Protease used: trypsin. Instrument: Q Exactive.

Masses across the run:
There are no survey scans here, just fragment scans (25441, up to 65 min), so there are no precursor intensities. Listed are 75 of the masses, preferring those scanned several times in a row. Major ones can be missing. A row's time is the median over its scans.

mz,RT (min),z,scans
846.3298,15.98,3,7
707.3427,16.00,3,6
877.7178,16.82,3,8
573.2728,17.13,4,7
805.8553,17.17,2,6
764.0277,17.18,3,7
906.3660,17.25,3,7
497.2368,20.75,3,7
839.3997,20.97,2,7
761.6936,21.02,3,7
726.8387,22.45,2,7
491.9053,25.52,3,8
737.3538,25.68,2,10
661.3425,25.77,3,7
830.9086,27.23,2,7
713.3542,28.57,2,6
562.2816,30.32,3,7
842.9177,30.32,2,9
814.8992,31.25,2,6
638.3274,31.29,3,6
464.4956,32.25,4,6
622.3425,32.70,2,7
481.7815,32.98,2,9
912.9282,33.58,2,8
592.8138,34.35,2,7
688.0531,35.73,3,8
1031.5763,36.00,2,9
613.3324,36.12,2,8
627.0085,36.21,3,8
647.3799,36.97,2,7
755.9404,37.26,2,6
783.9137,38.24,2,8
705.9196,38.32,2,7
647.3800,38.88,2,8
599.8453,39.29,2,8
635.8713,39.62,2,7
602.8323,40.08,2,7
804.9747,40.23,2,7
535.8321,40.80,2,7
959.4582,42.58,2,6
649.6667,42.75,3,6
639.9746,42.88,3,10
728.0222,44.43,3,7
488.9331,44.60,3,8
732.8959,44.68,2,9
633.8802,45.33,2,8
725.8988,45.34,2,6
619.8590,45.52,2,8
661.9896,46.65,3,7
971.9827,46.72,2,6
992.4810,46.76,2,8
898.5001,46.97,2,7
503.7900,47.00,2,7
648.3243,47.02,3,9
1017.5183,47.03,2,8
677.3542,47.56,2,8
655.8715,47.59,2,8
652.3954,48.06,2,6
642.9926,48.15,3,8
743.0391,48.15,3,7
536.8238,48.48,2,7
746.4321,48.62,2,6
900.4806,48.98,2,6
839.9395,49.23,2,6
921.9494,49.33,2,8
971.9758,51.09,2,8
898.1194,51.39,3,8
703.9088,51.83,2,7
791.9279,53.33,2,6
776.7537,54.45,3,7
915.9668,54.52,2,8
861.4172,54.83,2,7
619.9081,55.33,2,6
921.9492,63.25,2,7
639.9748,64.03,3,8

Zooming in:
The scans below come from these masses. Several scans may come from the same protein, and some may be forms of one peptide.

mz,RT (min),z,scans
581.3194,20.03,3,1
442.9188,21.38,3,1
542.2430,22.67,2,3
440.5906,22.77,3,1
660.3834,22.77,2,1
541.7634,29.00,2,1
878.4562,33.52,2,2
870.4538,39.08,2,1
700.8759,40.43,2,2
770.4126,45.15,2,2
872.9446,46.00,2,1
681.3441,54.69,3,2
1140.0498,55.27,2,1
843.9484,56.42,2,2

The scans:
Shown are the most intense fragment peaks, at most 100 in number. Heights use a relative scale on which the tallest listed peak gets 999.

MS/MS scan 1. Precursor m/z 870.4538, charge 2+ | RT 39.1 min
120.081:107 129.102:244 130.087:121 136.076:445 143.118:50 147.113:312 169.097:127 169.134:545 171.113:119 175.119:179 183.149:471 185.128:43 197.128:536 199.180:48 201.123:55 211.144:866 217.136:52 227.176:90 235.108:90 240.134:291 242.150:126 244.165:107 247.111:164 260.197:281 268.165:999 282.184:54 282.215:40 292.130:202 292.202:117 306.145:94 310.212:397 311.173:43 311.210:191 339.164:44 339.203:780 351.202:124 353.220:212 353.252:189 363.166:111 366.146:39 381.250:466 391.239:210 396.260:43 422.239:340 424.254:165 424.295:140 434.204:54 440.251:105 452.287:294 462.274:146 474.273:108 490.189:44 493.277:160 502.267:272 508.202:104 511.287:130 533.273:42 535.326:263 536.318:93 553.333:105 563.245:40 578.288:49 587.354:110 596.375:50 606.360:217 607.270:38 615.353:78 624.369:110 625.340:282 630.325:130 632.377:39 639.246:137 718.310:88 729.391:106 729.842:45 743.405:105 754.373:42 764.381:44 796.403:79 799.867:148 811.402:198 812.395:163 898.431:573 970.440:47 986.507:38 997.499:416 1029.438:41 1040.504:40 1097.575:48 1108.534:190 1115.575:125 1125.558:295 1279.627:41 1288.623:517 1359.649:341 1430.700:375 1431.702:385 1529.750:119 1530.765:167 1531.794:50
Explained peaks: 147.113 is y1, 260.197 is y2, 391.239 is y3, 462.274 is y4, 625.340 is y5, 754.373 is y6, 811.402 is y7, 898.431 is y8, 997.499 is y9, 1125.558 is y10, 1288.623 is y11, 1359.649 is y12, 1430.700 is y13, 1529.750 is y14, 211.144 is b2, 310.212 is b3, 381.250 is b4, 452.287 is b5, 615.353 is b6, 743.405 is b7, 1115.575 is b11, 129.102 is y1-H2O, 130.087 is y1-NH3, 1108.534 is y10-NH3, 292.202 is b3-H2O, 1097.575 is b11-H2O, 183.149 is a2, 282.215 is a3, 353.252 is a4, 424.295 is a5, 587.354 is a6, 143.118 is int VA-CO, 169.134 is int PV-CO, 171.113 is int VA, 197.128 is int PV, 235.108 is int AY, 242.150 is int VAA, 268.165 is int PVA, 292.130 is int YQ, 306.145 is int AAY, 339.203 is int PVAA, 363.166 is int AYQ, 366.146 is int YAM, 434.204 is int AAYQ, 502.267 is int PVAAY, 630.325 is int PVAAYQ, 136.076 is immonium Y, 1431.702 is y13 isotope, 1530.765 is y14 isotope
What it could be:
1) LPVAAYQVSGEYAMIK - firm, 99%

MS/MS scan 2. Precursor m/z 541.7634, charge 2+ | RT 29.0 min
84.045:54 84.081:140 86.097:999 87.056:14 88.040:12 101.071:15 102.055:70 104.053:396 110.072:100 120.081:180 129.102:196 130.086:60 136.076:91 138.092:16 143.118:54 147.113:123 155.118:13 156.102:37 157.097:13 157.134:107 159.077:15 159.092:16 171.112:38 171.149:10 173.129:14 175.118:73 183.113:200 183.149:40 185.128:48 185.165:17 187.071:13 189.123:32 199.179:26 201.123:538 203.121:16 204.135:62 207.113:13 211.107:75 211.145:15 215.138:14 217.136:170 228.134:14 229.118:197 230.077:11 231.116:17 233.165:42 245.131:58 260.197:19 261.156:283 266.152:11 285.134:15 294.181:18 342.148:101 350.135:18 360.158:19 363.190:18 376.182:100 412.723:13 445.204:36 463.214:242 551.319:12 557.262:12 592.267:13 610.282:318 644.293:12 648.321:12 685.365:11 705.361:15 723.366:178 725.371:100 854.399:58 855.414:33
Explained peaks: 147.113 is y1, 204.135 is y2, 261.156 is y3, 376.182 is y4, 463.214 is y5, 610.282 is y6, 723.366 is y7, 854.399 is y8, 229.118 is b2, 360.158 is b3, 129.102 is y1-H2O, 130.086 is y1-NH3, 445.204 is y5-H2O, 592.267 is y6-H2O, 705.361 is y7-H2O, 211.107 is b2-H2O, 342.148 is b3-H2O, 102.055 is a1, 201.123 is a2, 203.121 is int VM-CO, 217.136 is int ML-CO, 230.077 is int DGG, 231.116 is int VM, 245.131 is int ML, 350.135 is int FSD, 84.045 is immonium E-H2O, 84.081 is immonium K-NH3, 86.097 is immonium L/I, 88.040 is immonium D, 104.053 is immonium M, 120.081 is immonium F
What it could be:
1) EVMLFSDGGK - firm, 99%

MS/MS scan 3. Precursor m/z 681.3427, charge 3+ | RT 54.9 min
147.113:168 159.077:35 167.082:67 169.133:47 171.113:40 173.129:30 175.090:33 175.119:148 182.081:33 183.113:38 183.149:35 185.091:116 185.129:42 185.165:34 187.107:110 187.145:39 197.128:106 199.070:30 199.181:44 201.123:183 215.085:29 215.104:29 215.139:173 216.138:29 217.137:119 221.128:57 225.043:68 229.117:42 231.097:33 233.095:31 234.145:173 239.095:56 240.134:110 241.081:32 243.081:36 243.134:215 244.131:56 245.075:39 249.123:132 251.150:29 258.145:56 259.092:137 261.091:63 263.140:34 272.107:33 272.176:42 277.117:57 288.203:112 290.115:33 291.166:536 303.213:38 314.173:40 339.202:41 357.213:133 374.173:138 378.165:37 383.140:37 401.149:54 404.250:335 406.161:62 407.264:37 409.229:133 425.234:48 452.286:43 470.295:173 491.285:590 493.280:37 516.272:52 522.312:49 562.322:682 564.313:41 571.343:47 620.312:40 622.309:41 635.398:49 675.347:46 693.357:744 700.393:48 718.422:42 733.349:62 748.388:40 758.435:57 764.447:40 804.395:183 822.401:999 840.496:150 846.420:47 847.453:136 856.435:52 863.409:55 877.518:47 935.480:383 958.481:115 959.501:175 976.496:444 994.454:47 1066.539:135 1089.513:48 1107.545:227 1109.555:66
Explained peaks: 147.113 is y1, 234.145 is y2, 291.166 is y3, 404.250 is y4, 491.285 is y5, 562.322 is y6, 693.357 is y7, 822.401 is y8, 935.480 is y9, 1066.539 is y10, 229.117 is b2, 357.213 is b3, 470.295 is b4, 571.343 is b5, 718.422 is b6, 847.453 is b7, 976.496 is b8, 1107.545 is b9, 675.347 is b11^2+, 216.138 is y2-H2O, 804.395 is y8-H2O, 339.202 is b3-H2O, 452.286 is b4-H2O, 700.393 is b6-H2O, 958.481 is b8-H2O, 1089.513 is b9-H2O, 201.123 is a2, 159.077 is int AS, 171.113 is int LG, 187.145 is int IT-CO, 197.128 is int IT-H2O, 215.139 is int IT, 221.128 is int TF-CO, 231.097 is int EE-CO, 233.095 is int EM-CO, 240.134 is int SLG-H2O, 241.081 is int EE-H2O, 243.081 is int EM-H2O, 243.134 is int LE, 244.131 is int DK, 249.123 is int TF, 258.145 is int SLG, 259.092 is int EE, 261.091 is int EM, 272.107 is int MAS-H2O, 277.117 is int FE, 290.115 is int MAS, 374.173 is int EML, 378.165 is int TFE, 406.161 is int FEE
What it could be:
1) LDKITFEEMLEMASLGSK - firm, 99%

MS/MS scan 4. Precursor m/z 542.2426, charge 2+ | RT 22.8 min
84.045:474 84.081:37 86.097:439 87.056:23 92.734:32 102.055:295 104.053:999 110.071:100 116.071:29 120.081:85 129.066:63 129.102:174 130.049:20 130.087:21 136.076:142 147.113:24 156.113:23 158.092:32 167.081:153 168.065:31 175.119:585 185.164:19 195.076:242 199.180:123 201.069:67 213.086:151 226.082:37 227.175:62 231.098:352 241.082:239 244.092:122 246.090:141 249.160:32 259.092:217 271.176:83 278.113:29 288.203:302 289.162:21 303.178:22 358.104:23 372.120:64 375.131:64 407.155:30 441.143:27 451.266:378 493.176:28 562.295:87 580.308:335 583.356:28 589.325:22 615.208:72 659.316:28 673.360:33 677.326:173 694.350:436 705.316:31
Explained peaks: 175.119 is y1, 288.203 is y2, 451.266 is y3, 580.308 is y4, 694.350 is y5, 259.092 is b2, 158.092 is y1-NH3, 271.176 is y2-NH3, 562.295 is y4-H2O, 677.326 is y5-NH3, 241.082 is b2-H2O, 372.120 is b3-H2O, 615.208 is b5-H2O, 102.055 is a1, 231.098 is a2, 226.082 is int NE-H2O, 244.092 is int NE, 246.090 is int MN, 375.131 is int EMN, 407.155 is int NEY, 84.045 is immonium E-H2O, 86.097 is immonium L/I, 87.056 is immonium N, 104.053 is immonium M, 136.076 is immonium Y
What it could be:
1) EEMNEYLR - firm, 99%

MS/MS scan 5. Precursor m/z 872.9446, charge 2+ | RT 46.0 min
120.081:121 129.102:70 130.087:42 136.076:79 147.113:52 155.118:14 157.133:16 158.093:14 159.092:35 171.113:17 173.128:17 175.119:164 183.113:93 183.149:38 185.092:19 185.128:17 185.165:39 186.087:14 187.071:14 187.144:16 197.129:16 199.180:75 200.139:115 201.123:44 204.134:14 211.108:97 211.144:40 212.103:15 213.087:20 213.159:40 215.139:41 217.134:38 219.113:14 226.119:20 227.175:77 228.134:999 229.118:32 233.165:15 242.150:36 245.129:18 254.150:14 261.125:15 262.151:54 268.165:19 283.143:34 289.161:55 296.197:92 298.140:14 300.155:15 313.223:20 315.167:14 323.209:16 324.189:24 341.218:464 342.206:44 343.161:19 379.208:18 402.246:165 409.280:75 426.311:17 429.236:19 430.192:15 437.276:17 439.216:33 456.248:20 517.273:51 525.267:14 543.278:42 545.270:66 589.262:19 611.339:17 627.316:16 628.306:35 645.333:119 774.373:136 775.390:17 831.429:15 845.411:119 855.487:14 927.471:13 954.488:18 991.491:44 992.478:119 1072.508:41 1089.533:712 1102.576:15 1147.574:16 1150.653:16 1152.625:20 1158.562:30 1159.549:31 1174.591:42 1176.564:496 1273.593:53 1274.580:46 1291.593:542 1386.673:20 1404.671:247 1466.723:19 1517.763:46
Explained peaks: 175.119 is y1, 289.161 is y2, 402.246 is y3, 517.273 is y4, 645.333 is y5, 774.373 is y6, 845.411 is y7, 992.478 is y8, 1089.533 is y9, 545.270 is y9^2+, 1176.564 is y10, 1291.593 is y11, 1404.671 is y12, 1517.763 is y13, 228.134 is b2, 341.218 is b3, 158.093 is y1-NH3, 627.316 is y5-H2O, 628.306 is y5-NH3, 1072.508 is y9-NH3, 1158.562 is y10-H2O, 1386.673 is y12-H2O, 211.108 is b2-NH3, 323.209 is b3-H2O, 324.189 is b3-NH3, 437.276 is b4-NH3, 954.488 is b9-NH3, 200.139 is a2, 313.223 is a3, 185.092 is int SP, 199.180 is int LL-CO, 201.123 is int LD-CO, 217.134 is int PF-CO, 219.113 is int FA, 227.175 is int LL, 229.118 is int LD, 245.129 is int PF, 343.161 is int DLN, 429.236 is int LLDS, 456.248 is int NLLD, 120.081 is immonium F
What it could be:
1) LNLLDSPFAEQDLNR - firm, 99%

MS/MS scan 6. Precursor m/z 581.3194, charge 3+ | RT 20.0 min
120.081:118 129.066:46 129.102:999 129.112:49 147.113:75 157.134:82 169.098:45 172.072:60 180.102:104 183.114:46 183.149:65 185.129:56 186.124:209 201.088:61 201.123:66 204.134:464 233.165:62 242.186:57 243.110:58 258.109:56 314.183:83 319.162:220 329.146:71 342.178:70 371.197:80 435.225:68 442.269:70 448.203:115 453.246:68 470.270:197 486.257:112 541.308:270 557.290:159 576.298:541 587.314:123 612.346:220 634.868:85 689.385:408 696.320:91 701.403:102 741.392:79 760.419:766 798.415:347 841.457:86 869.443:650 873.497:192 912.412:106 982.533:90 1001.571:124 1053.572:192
Explained peaks: 147.113 is y1, 204.134 is y2, 319.162 is y3, 448.203 is y4, 576.298 is y5, 689.385 is y6, 760.419 is y7, 873.497 is y8, 1001.571 is y10, 371.197 is b4, 470.270 is b5, 541.308 is b6, 612.346 is b7, 741.392 is b8, 798.415 is b9, 869.443 is b10, 435.225 is b10^2+, 982.533 is b11, 1053.572 is b12, 129.102 is y1-H2O, 186.124 is y2-H2O, 557.290 is y11-NH3^2+, 183.114 is b2-NH3, 453.246 is b5-NH3, 841.457 is a10, 129.066 is int AG, 157.134 is int AI-CO, 172.072 is int GN, 185.129 is int AI, 201.088 is int AE, 242.186 is int LK, 243.110 is int AGN, 258.109 is int AEG, 329.146 is int AAEG, 342.178 is int AGNV, 442.269 is int ALKE, 486.257 is int LKED
What it could be:
1) KAGNVAAEGAIALKEDGK - firm, 99%

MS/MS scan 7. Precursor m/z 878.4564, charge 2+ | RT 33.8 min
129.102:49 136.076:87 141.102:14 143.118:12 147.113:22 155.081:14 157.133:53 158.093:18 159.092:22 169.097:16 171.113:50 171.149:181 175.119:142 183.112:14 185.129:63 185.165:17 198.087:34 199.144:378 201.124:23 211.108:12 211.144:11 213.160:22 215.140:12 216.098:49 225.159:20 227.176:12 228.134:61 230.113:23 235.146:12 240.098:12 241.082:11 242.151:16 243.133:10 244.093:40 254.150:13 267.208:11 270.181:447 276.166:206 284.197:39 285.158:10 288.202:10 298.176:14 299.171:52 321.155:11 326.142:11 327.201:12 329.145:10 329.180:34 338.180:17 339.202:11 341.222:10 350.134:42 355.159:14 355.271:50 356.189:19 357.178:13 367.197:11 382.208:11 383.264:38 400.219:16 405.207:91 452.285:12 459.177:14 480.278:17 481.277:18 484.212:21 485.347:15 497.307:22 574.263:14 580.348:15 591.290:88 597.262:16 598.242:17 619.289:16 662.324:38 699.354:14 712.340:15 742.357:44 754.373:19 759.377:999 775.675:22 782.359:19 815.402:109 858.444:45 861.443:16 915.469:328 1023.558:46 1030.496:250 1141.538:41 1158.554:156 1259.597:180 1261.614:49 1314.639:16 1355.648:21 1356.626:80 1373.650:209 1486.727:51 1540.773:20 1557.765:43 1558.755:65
Explained peaks: 175.119 is y1, 276.166 is y2, 405.207 is y3, 591.290 is y4, 662.324 is y5, 759.377 is y6, 858.444 is y7, 915.469 is y8, 1373.650 is y12, 1486.727 is y13, 1557.765 is y14, 199.144 is b2, 270.181 is b3, 383.264 is b4, 158.093 is y1-NH3, 574.263 is y4-NH3, 742.357 is y6-NH3, 1356.626 is y12-NH3, 480.278 is b5-H2O, 171.149 is a2, 355.271 is a4, 141.102 is int PA-CO, 143.118 is int VA-CO, 157.133 is int AL-CO, 169.097 is int PA, 171.113 is int VA, 185.129 is int AL, 230.113 is int TQ, 254.150 is int GVP, 284.197 is int VAL, 159.092 is immonium W
What it could be:
1) VVALDTQNGVPAWETR - firm, 99%

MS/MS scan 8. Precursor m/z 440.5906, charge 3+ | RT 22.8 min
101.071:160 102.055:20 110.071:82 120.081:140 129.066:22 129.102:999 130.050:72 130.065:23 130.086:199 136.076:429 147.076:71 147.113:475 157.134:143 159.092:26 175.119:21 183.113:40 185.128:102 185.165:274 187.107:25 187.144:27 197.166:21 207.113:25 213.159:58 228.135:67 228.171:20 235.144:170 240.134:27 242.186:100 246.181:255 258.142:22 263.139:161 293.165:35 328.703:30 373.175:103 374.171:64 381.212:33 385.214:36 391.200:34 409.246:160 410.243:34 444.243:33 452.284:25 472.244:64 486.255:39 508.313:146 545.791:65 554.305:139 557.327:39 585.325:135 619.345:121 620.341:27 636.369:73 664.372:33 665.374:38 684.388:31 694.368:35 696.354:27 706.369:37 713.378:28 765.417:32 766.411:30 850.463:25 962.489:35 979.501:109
Explained peaks: 147.113 is y1, 246.181 is y2, 409.246 is y3, 508.313 is y4, 636.369 is y5, 850.463 is y7, 979.501 is y8, 554.305 is y9^2+, 213.159 is b2, 585.325 is b5, 293.165 is b5^2+, 684.388 is b6, 129.102 is y1-H2O, 130.086 is y1-NH3, 228.171 is y2-H2O, 619.345 is y5-NH3, 962.489 is y8-NH3, 545.791 is y9-NH3^2+, 452.284 is b4-H2O, 185.165 is a2, 557.327 is a5, 228.135 is int VQ, 235.144 is int VY-CO, 240.134 is int KE-H2O, 242.186 is int LK, 258.142 is int KE, 263.139 is int VY, 391.200 is int QVY, 486.255 is int LKED, 101.071 is immonium Q, 102.055 is immonium E, 136.076 is immonium Y
What it could be:
1) VLKEDVQVYVK - firm, 99%

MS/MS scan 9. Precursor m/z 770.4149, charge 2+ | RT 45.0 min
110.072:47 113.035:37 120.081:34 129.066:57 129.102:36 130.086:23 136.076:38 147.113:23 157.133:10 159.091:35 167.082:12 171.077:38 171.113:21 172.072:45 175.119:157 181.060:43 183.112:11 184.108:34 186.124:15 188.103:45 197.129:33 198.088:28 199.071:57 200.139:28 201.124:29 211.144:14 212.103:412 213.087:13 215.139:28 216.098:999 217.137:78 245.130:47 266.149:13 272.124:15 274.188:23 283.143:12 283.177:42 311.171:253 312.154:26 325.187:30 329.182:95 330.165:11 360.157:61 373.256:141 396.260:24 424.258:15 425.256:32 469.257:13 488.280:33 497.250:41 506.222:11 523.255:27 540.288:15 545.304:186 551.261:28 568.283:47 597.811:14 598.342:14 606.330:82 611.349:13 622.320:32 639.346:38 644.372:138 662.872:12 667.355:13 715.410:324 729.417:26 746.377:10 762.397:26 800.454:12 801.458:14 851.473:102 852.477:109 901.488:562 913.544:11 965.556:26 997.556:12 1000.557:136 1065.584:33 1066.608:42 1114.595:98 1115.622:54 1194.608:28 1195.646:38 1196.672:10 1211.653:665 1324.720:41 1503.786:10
Explained peaks: 175.119 is y1, 274.188 is y2, 373.256 is y3, 488.280 is y4, 545.304 is y5, 644.372 is y6, 715.410 is y7, 901.488 is y8, 1000.557 is y9, 1114.595 is y10, 1211.653 is y11, 606.330 is y11^2+, 662.872 is y12^2+, 216.098 is b2, 329.182 is b3, 639.346 is b6, 597.811 is y11-NH3^2+, 198.088 is b2-H2O, 199.071 is b2-NH3, 311.171 is b3-H2O, 312.154 is b3-NH3, 523.255 is b5-NH3, 622.320 is b6-NH3, 188.103 is a2, 611.349 is a6, 171.113 is int AV, 184.108 is int PN-CO, 211.144 is int LP, 212.103 is int PN, 272.124 is int VGD, 325.187 is int NLP, 424.258 is int LPNV, 497.250 is int PNVW, 667.355 is int PNVWAV, 159.091 is immonium W
What it could be:
1) TNLPNVWAVGDVVR - firm, 99%

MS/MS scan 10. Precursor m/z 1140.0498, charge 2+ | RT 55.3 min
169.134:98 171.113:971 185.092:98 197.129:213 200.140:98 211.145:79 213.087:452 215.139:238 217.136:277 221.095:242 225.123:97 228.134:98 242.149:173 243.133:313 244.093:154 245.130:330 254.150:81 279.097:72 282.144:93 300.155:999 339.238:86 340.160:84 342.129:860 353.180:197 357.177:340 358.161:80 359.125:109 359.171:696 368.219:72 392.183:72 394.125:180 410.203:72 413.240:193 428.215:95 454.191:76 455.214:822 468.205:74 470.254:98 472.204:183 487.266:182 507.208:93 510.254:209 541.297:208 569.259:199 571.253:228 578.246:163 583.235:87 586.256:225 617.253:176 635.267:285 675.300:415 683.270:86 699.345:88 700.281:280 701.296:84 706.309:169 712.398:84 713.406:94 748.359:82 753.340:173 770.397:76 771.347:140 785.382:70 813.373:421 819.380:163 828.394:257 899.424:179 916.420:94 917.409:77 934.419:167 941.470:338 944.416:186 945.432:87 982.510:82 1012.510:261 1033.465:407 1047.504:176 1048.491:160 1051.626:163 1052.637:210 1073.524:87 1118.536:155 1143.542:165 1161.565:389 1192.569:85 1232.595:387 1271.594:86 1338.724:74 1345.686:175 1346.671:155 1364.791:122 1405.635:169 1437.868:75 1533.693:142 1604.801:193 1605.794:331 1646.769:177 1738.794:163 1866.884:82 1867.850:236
Explained peaks: 221.095 is y2, 578.246 is y5, 675.300 is y6, 1033.465 is y9, 1161.565 is y10, 1232.595 is y11, 1345.686 is y12, 1738.794 is y15, 1866.884 is y17, 171.113 is b2, 300.155 is b3, 413.240 is b4, 470.254 is b5, 541.297 is b6, 771.347 is b8, 934.419 is b9, 1047.504 is b10, 1118.536 is b11, 1604.801 is b15, 1143.542 is y10-H2O, 282.144 is b3-H2O, 753.340 is b8-H2O, 916.420 is b9-H2O, 242.149 is int LGA, 244.093 is int GAD, 342.129 is int PDE, 357.177 is int LGAD, 358.161 is int DEL, 359.171 is int PFN, 392.183 is int DYL, 394.125 is int DDY, 455.214 is int PDEL, 487.266 is int KPFN, 507.208 is int DDYL, 571.253 is int PFNPD, 586.256 is int PDELM, 1605.794 is b15 isotope
What it could be:
1) GLELGADDYLAKPFNPDELMA - firm, 99%

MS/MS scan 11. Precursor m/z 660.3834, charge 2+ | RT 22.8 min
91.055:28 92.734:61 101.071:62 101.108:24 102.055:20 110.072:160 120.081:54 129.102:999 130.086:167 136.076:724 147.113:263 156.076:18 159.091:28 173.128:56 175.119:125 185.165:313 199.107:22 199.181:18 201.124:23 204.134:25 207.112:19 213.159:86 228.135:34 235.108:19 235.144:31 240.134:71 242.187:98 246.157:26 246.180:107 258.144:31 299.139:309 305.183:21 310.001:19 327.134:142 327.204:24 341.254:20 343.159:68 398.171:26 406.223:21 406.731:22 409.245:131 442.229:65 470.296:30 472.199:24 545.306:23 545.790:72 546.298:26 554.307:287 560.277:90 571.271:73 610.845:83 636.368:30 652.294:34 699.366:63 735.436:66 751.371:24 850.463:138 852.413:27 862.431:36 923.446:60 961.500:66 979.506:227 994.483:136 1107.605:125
Same neutral mass as scan 8, at another charge and at about the same time. Shared peaks include scan 8's b2, y1, y2, y3, y5, y7, y8 and y9^2+.
Explained peaks: 147.113 is y1, 246.180 is y2, 409.245 is y3, 636.368 is y5, 735.436 is y6, 850.463 is y7, 979.506 is y8, 1107.605 is y9, 554.307 is y9^2+, 610.845 is y10^2+, 213.159 is b2, 341.254 is b3, 470.296 is b4, 406.731 is b7^2+, 129.102 is y1-H2O, 130.086 is y1-NH3, 961.500 is y8-H2O, 545.306 is y9-H2O^2+, 545.790 is y9-NH3^2+, 185.165 is a2, 228.135 is int VQ, 240.134 is int KE-H2O, 242.187 is int LK, 258.144 is int KE, 327.204 is int VQV, 343.159 is int DVQ, 442.229 is int DVQV, 472.199 is int EDVQ, 101.071 is immonium Q, 101.108 is immonium K, 102.055 is immonium E, 136.076 is immonium Y
What it could be:
1) VLKEDVQVYVK - firm, 99%
Apparently also in the isolation window: YYAATVDMTTGK (2+, m/z 660.81): 204.134 is y2, 305.183 is y3, 327.134 is b2, 398.171 is b3, 652.294 is y6, 852.413 is y8, 923.446 is y9, 994.483 is y10

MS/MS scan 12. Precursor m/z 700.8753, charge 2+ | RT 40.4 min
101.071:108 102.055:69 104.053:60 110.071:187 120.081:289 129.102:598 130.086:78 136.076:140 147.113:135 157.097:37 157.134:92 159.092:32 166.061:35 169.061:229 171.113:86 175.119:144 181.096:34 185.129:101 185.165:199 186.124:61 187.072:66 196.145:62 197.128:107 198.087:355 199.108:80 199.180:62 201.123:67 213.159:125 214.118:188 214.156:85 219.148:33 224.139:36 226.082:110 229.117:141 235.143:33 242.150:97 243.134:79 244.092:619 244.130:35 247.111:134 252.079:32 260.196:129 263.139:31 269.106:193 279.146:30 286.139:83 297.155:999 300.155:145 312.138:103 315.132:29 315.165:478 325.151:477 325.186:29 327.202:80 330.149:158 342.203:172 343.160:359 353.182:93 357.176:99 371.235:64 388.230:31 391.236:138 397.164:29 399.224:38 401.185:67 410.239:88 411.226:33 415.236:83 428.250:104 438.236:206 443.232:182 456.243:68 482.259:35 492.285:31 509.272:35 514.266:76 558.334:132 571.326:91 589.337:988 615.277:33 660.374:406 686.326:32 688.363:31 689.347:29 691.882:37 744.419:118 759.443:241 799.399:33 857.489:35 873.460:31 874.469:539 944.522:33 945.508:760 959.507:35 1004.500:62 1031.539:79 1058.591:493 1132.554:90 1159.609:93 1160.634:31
Explained peaks: 147.113 is y1, 260.196 is y2, 391.236 is y3, 492.285 is y4, 589.337 is y5, 660.374 is y6, 759.443 is y7, 874.469 is y8, 945.508 is y9, 1058.591 is y10, 187.072 is b2, 244.092 is b3, 343.160 is b4, 456.243 is b5, 129.102 is y1-H2O, 130.086 is y1-NH3, 571.326 is y5-H2O, 169.061 is b2-H2O, 226.082 is b3-H2O, 325.151 is b4-H2O, 438.236 is b5-H2O, 509.272 is b6-H2O, 102.055 is a1, 315.165 is a4, 428.250 is a5, 157.097 is int GV, 157.134 is int LA-CO, 171.113 is int VA, 181.096 is int PT-H2O, 185.129 is int LA, 185.165 is int VL-CO, 199.108 is int PT, 213.159 is int VL, 214.118 is int GGV, 286.139 is int ADV, 300.155 is int LAD, 312.138 is int PTM-H2O, 327.202 is int GGVL, 330.149 is int PTM, 357.176 is int ADVA, 399.224 is int VLAD, 401.185 is int APTM, 443.232 is int PTML, 104.053 is immonium M
What it could be:
1) EGGVLADVAPTMLK - firm, 99%

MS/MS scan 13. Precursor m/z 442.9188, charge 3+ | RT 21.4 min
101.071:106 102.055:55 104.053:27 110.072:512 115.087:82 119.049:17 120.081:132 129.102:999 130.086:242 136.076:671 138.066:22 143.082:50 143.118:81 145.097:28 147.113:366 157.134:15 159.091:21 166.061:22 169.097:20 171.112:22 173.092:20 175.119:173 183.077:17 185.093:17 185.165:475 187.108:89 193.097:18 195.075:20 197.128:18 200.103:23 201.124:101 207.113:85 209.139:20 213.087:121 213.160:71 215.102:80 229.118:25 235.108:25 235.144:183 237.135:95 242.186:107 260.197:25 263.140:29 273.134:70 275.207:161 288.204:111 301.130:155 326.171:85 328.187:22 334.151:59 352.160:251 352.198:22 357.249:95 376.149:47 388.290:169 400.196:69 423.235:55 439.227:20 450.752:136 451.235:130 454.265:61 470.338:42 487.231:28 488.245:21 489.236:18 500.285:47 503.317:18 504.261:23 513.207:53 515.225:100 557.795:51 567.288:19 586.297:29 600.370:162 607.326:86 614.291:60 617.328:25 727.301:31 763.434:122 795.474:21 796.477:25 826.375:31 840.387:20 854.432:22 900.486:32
Explained peaks: 147.113 is y1, 275.207 is y2, 388.290 is y3, 503.317 is y4, 600.370 is y5, 763.434 is y6, 900.486 is y7, 450.752 is y7^2+, 500.285 is y8^2+, 557.795 is y9^2+, 607.326 is y10^2+, 213.160 is b2, 328.187 is b3, 129.102 is y1-H2O, 130.086 is y1-NH3, 185.165 is a2, 185.093 is int PD-CO, 187.108 is int VD-CO, 201.124 is int DI-CO, 209.139 is int VH-CO, 213.087 is int PD, 215.102 is int VD, 229.118 is int DI, 237.135 is int VH, 242.186 is int IK, 273.134 is int HY-CO, 301.130 is int HY, 326.171 is int PDI, 352.160 is int DVH, 376.149 is int YPD, 400.196 is int VHY, 454.265 is int PDIK, 489.236 is int YPDI, 513.207 is int HYPD, 515.225 is int DVHY, 110.072 is immonium H, 136.076 is immonium Y
What it could be:
1) IVDVHYPDIKK - firm, 99%

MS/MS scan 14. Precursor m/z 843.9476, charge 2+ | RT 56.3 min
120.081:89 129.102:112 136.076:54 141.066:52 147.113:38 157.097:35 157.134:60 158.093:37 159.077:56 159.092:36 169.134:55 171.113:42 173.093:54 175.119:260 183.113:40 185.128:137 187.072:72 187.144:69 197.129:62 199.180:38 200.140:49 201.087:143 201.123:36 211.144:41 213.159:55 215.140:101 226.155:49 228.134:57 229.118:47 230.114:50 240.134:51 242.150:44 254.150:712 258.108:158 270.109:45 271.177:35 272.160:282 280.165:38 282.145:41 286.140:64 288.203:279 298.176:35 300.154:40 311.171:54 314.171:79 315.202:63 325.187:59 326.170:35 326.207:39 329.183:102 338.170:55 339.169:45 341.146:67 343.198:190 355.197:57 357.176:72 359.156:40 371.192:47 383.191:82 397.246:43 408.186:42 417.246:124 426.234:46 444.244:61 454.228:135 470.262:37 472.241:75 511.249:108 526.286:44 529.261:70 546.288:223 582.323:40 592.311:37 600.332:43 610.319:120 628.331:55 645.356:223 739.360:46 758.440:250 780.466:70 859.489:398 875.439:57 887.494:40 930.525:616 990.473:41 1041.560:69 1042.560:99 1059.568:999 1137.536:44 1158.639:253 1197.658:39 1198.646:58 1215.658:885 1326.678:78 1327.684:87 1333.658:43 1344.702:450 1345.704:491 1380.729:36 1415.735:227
Explained peaks: 175.119 is y1, 288.203 is y2, 417.246 is y3, 546.288 is y4, 645.356 is y5, 758.440 is y6, 859.489 is y7, 930.525 is y8, 1059.568 is y9, 1158.639 is y10, 1215.658 is y11, 1344.702 is y12, 1415.735 is y13, 159.077 is b2, 272.160 is b3, 343.198 is b4, 472.241 is b5, 529.261 is b6, 628.331 is b7, 158.093 is y1-NH3, 271.177 is y2-NH3, 1041.560 is y9-H2O, 1197.658 is y11-H2O, 1327.684 is y12-NH3, 141.066 is b2-H2O, 254.150 is b3-H2O, 325.187 is b4-H2O, 454.228 is b5-H2O, 511.249 is b6-H2O, 610.319 is b7-H2O, 739.360 is b8-H2O, 315.202 is a4, 444.244 is a5, 600.332 is a7, 129.102 is int GV-CO, 157.097 is int GV, 157.134 is int LA-CO, 173.093 is int AT, 185.128 is int LA, 187.072 is int EG, 187.144 is int TL-CO, 197.129 is int TL-H2O, 201.087 is int AE, 201.123 is int VE-CO, 213.159 is int LV, 215.140 is int TL, 229.118 is int VE, 258.108 is int AEG, 282.145 is int VEA-H2O, 286.140 is int EGV, 300.154 is int VEA, 314.171 is int LAE, 357.176 is int AEGV, 371.192 is int LAEG, 1345.704 is y12 isotope
What it could be:
1) GTLAEGVEATLVEELR - firm, 99%

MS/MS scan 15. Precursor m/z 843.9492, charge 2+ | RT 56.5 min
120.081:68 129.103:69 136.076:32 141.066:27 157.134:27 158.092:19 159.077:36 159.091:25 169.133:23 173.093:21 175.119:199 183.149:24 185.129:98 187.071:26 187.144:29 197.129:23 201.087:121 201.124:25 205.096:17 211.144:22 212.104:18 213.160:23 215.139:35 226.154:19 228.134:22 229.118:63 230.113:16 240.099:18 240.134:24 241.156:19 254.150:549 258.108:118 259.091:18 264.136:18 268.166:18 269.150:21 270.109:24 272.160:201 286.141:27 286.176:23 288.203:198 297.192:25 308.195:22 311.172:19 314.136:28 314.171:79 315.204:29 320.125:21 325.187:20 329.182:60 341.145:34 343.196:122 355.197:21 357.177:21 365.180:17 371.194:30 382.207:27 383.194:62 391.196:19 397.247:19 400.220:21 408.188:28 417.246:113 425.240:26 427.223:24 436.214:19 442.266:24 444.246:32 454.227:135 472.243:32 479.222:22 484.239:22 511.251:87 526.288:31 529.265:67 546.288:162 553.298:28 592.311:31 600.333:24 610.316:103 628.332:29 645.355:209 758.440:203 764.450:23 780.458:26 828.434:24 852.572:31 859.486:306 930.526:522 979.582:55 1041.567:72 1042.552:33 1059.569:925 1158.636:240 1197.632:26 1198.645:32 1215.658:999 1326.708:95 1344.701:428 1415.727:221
The same precursor as scan 14 and at about the same time. Shared peaks include that scan's y6, y7, y8, y9, y10, y11, y12 and y13.
Explained peaks: 175.119 is y1, 288.203 is y2, 417.246 is y3, 546.288 is y4, 645.355 is y5, 758.440 is y6, 859.486 is y7, 930.526 is y8, 1059.569 is y9, 1158.636 is y10, 1215.658 is y11, 1344.701 is y12, 1415.727 is y13, 159.077 is b2, 272.160 is b3, 343.196 is b4, 472.243 is b5, 529.265 is b6, 628.332 is b7, 1042.552 is b11, 158.092 is y1-NH3, 400.220 is y3-NH3, 1041.567 is y9-H2O, 141.066 is b2-H2O, 254.150 is b3-H2O, 325.187 is b4-H2O, 454.227 is b5-H2O, 511.251 is b6-H2O, 610.316 is b7-H2O, 315.204 is a4, 444.246 is a5, 600.333 is a7, 157.134 is int LA-CO, 173.093 is int AT, 185.129 is int LA, 187.071 is int EG, 187.144 is int TL-CO, 197.129 is int TL-H2O, 201.087 is int AE, 201.124 is int VE-CO, 213.160 is int LV, 215.139 is int TL, 229.118 is int VE, 240.099 is int AEG-H2O, 258.108 is int AEG, 259.091 is int EE, 268.166 is int TLA-H2O, 286.141 is int EGV, 286.176 is int TLA, 314.171 is int LAE, 357.177 is int AEGV, 371.194 is int LAEG
What it could be:
1) GTLAEGVEATLVEELR - firm, 99%

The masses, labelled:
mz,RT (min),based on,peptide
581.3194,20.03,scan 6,KAGNVAAEGAIALKEDGK
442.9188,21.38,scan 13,IVDVHYPDIKK
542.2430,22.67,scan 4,EEMNEYLR
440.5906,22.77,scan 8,VLKEDVQVYVK
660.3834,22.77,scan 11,VLKEDVQVYVK
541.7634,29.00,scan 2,EVMLFSDGGK
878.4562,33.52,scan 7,VVALDTQNGVPAWETR
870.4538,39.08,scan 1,LPVAAYQVSGEYAMIK
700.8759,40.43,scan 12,EGGVLADVAPTMLK
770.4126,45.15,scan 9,TNLPNVWAVGDVVR
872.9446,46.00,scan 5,LNLLDSPFAEQDLNR
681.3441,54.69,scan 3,LDKITFEEMLEMASLGSK
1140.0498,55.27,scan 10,GLELGADDYLAKPFNPDELMA
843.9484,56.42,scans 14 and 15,GTLAEGVEATLVEELR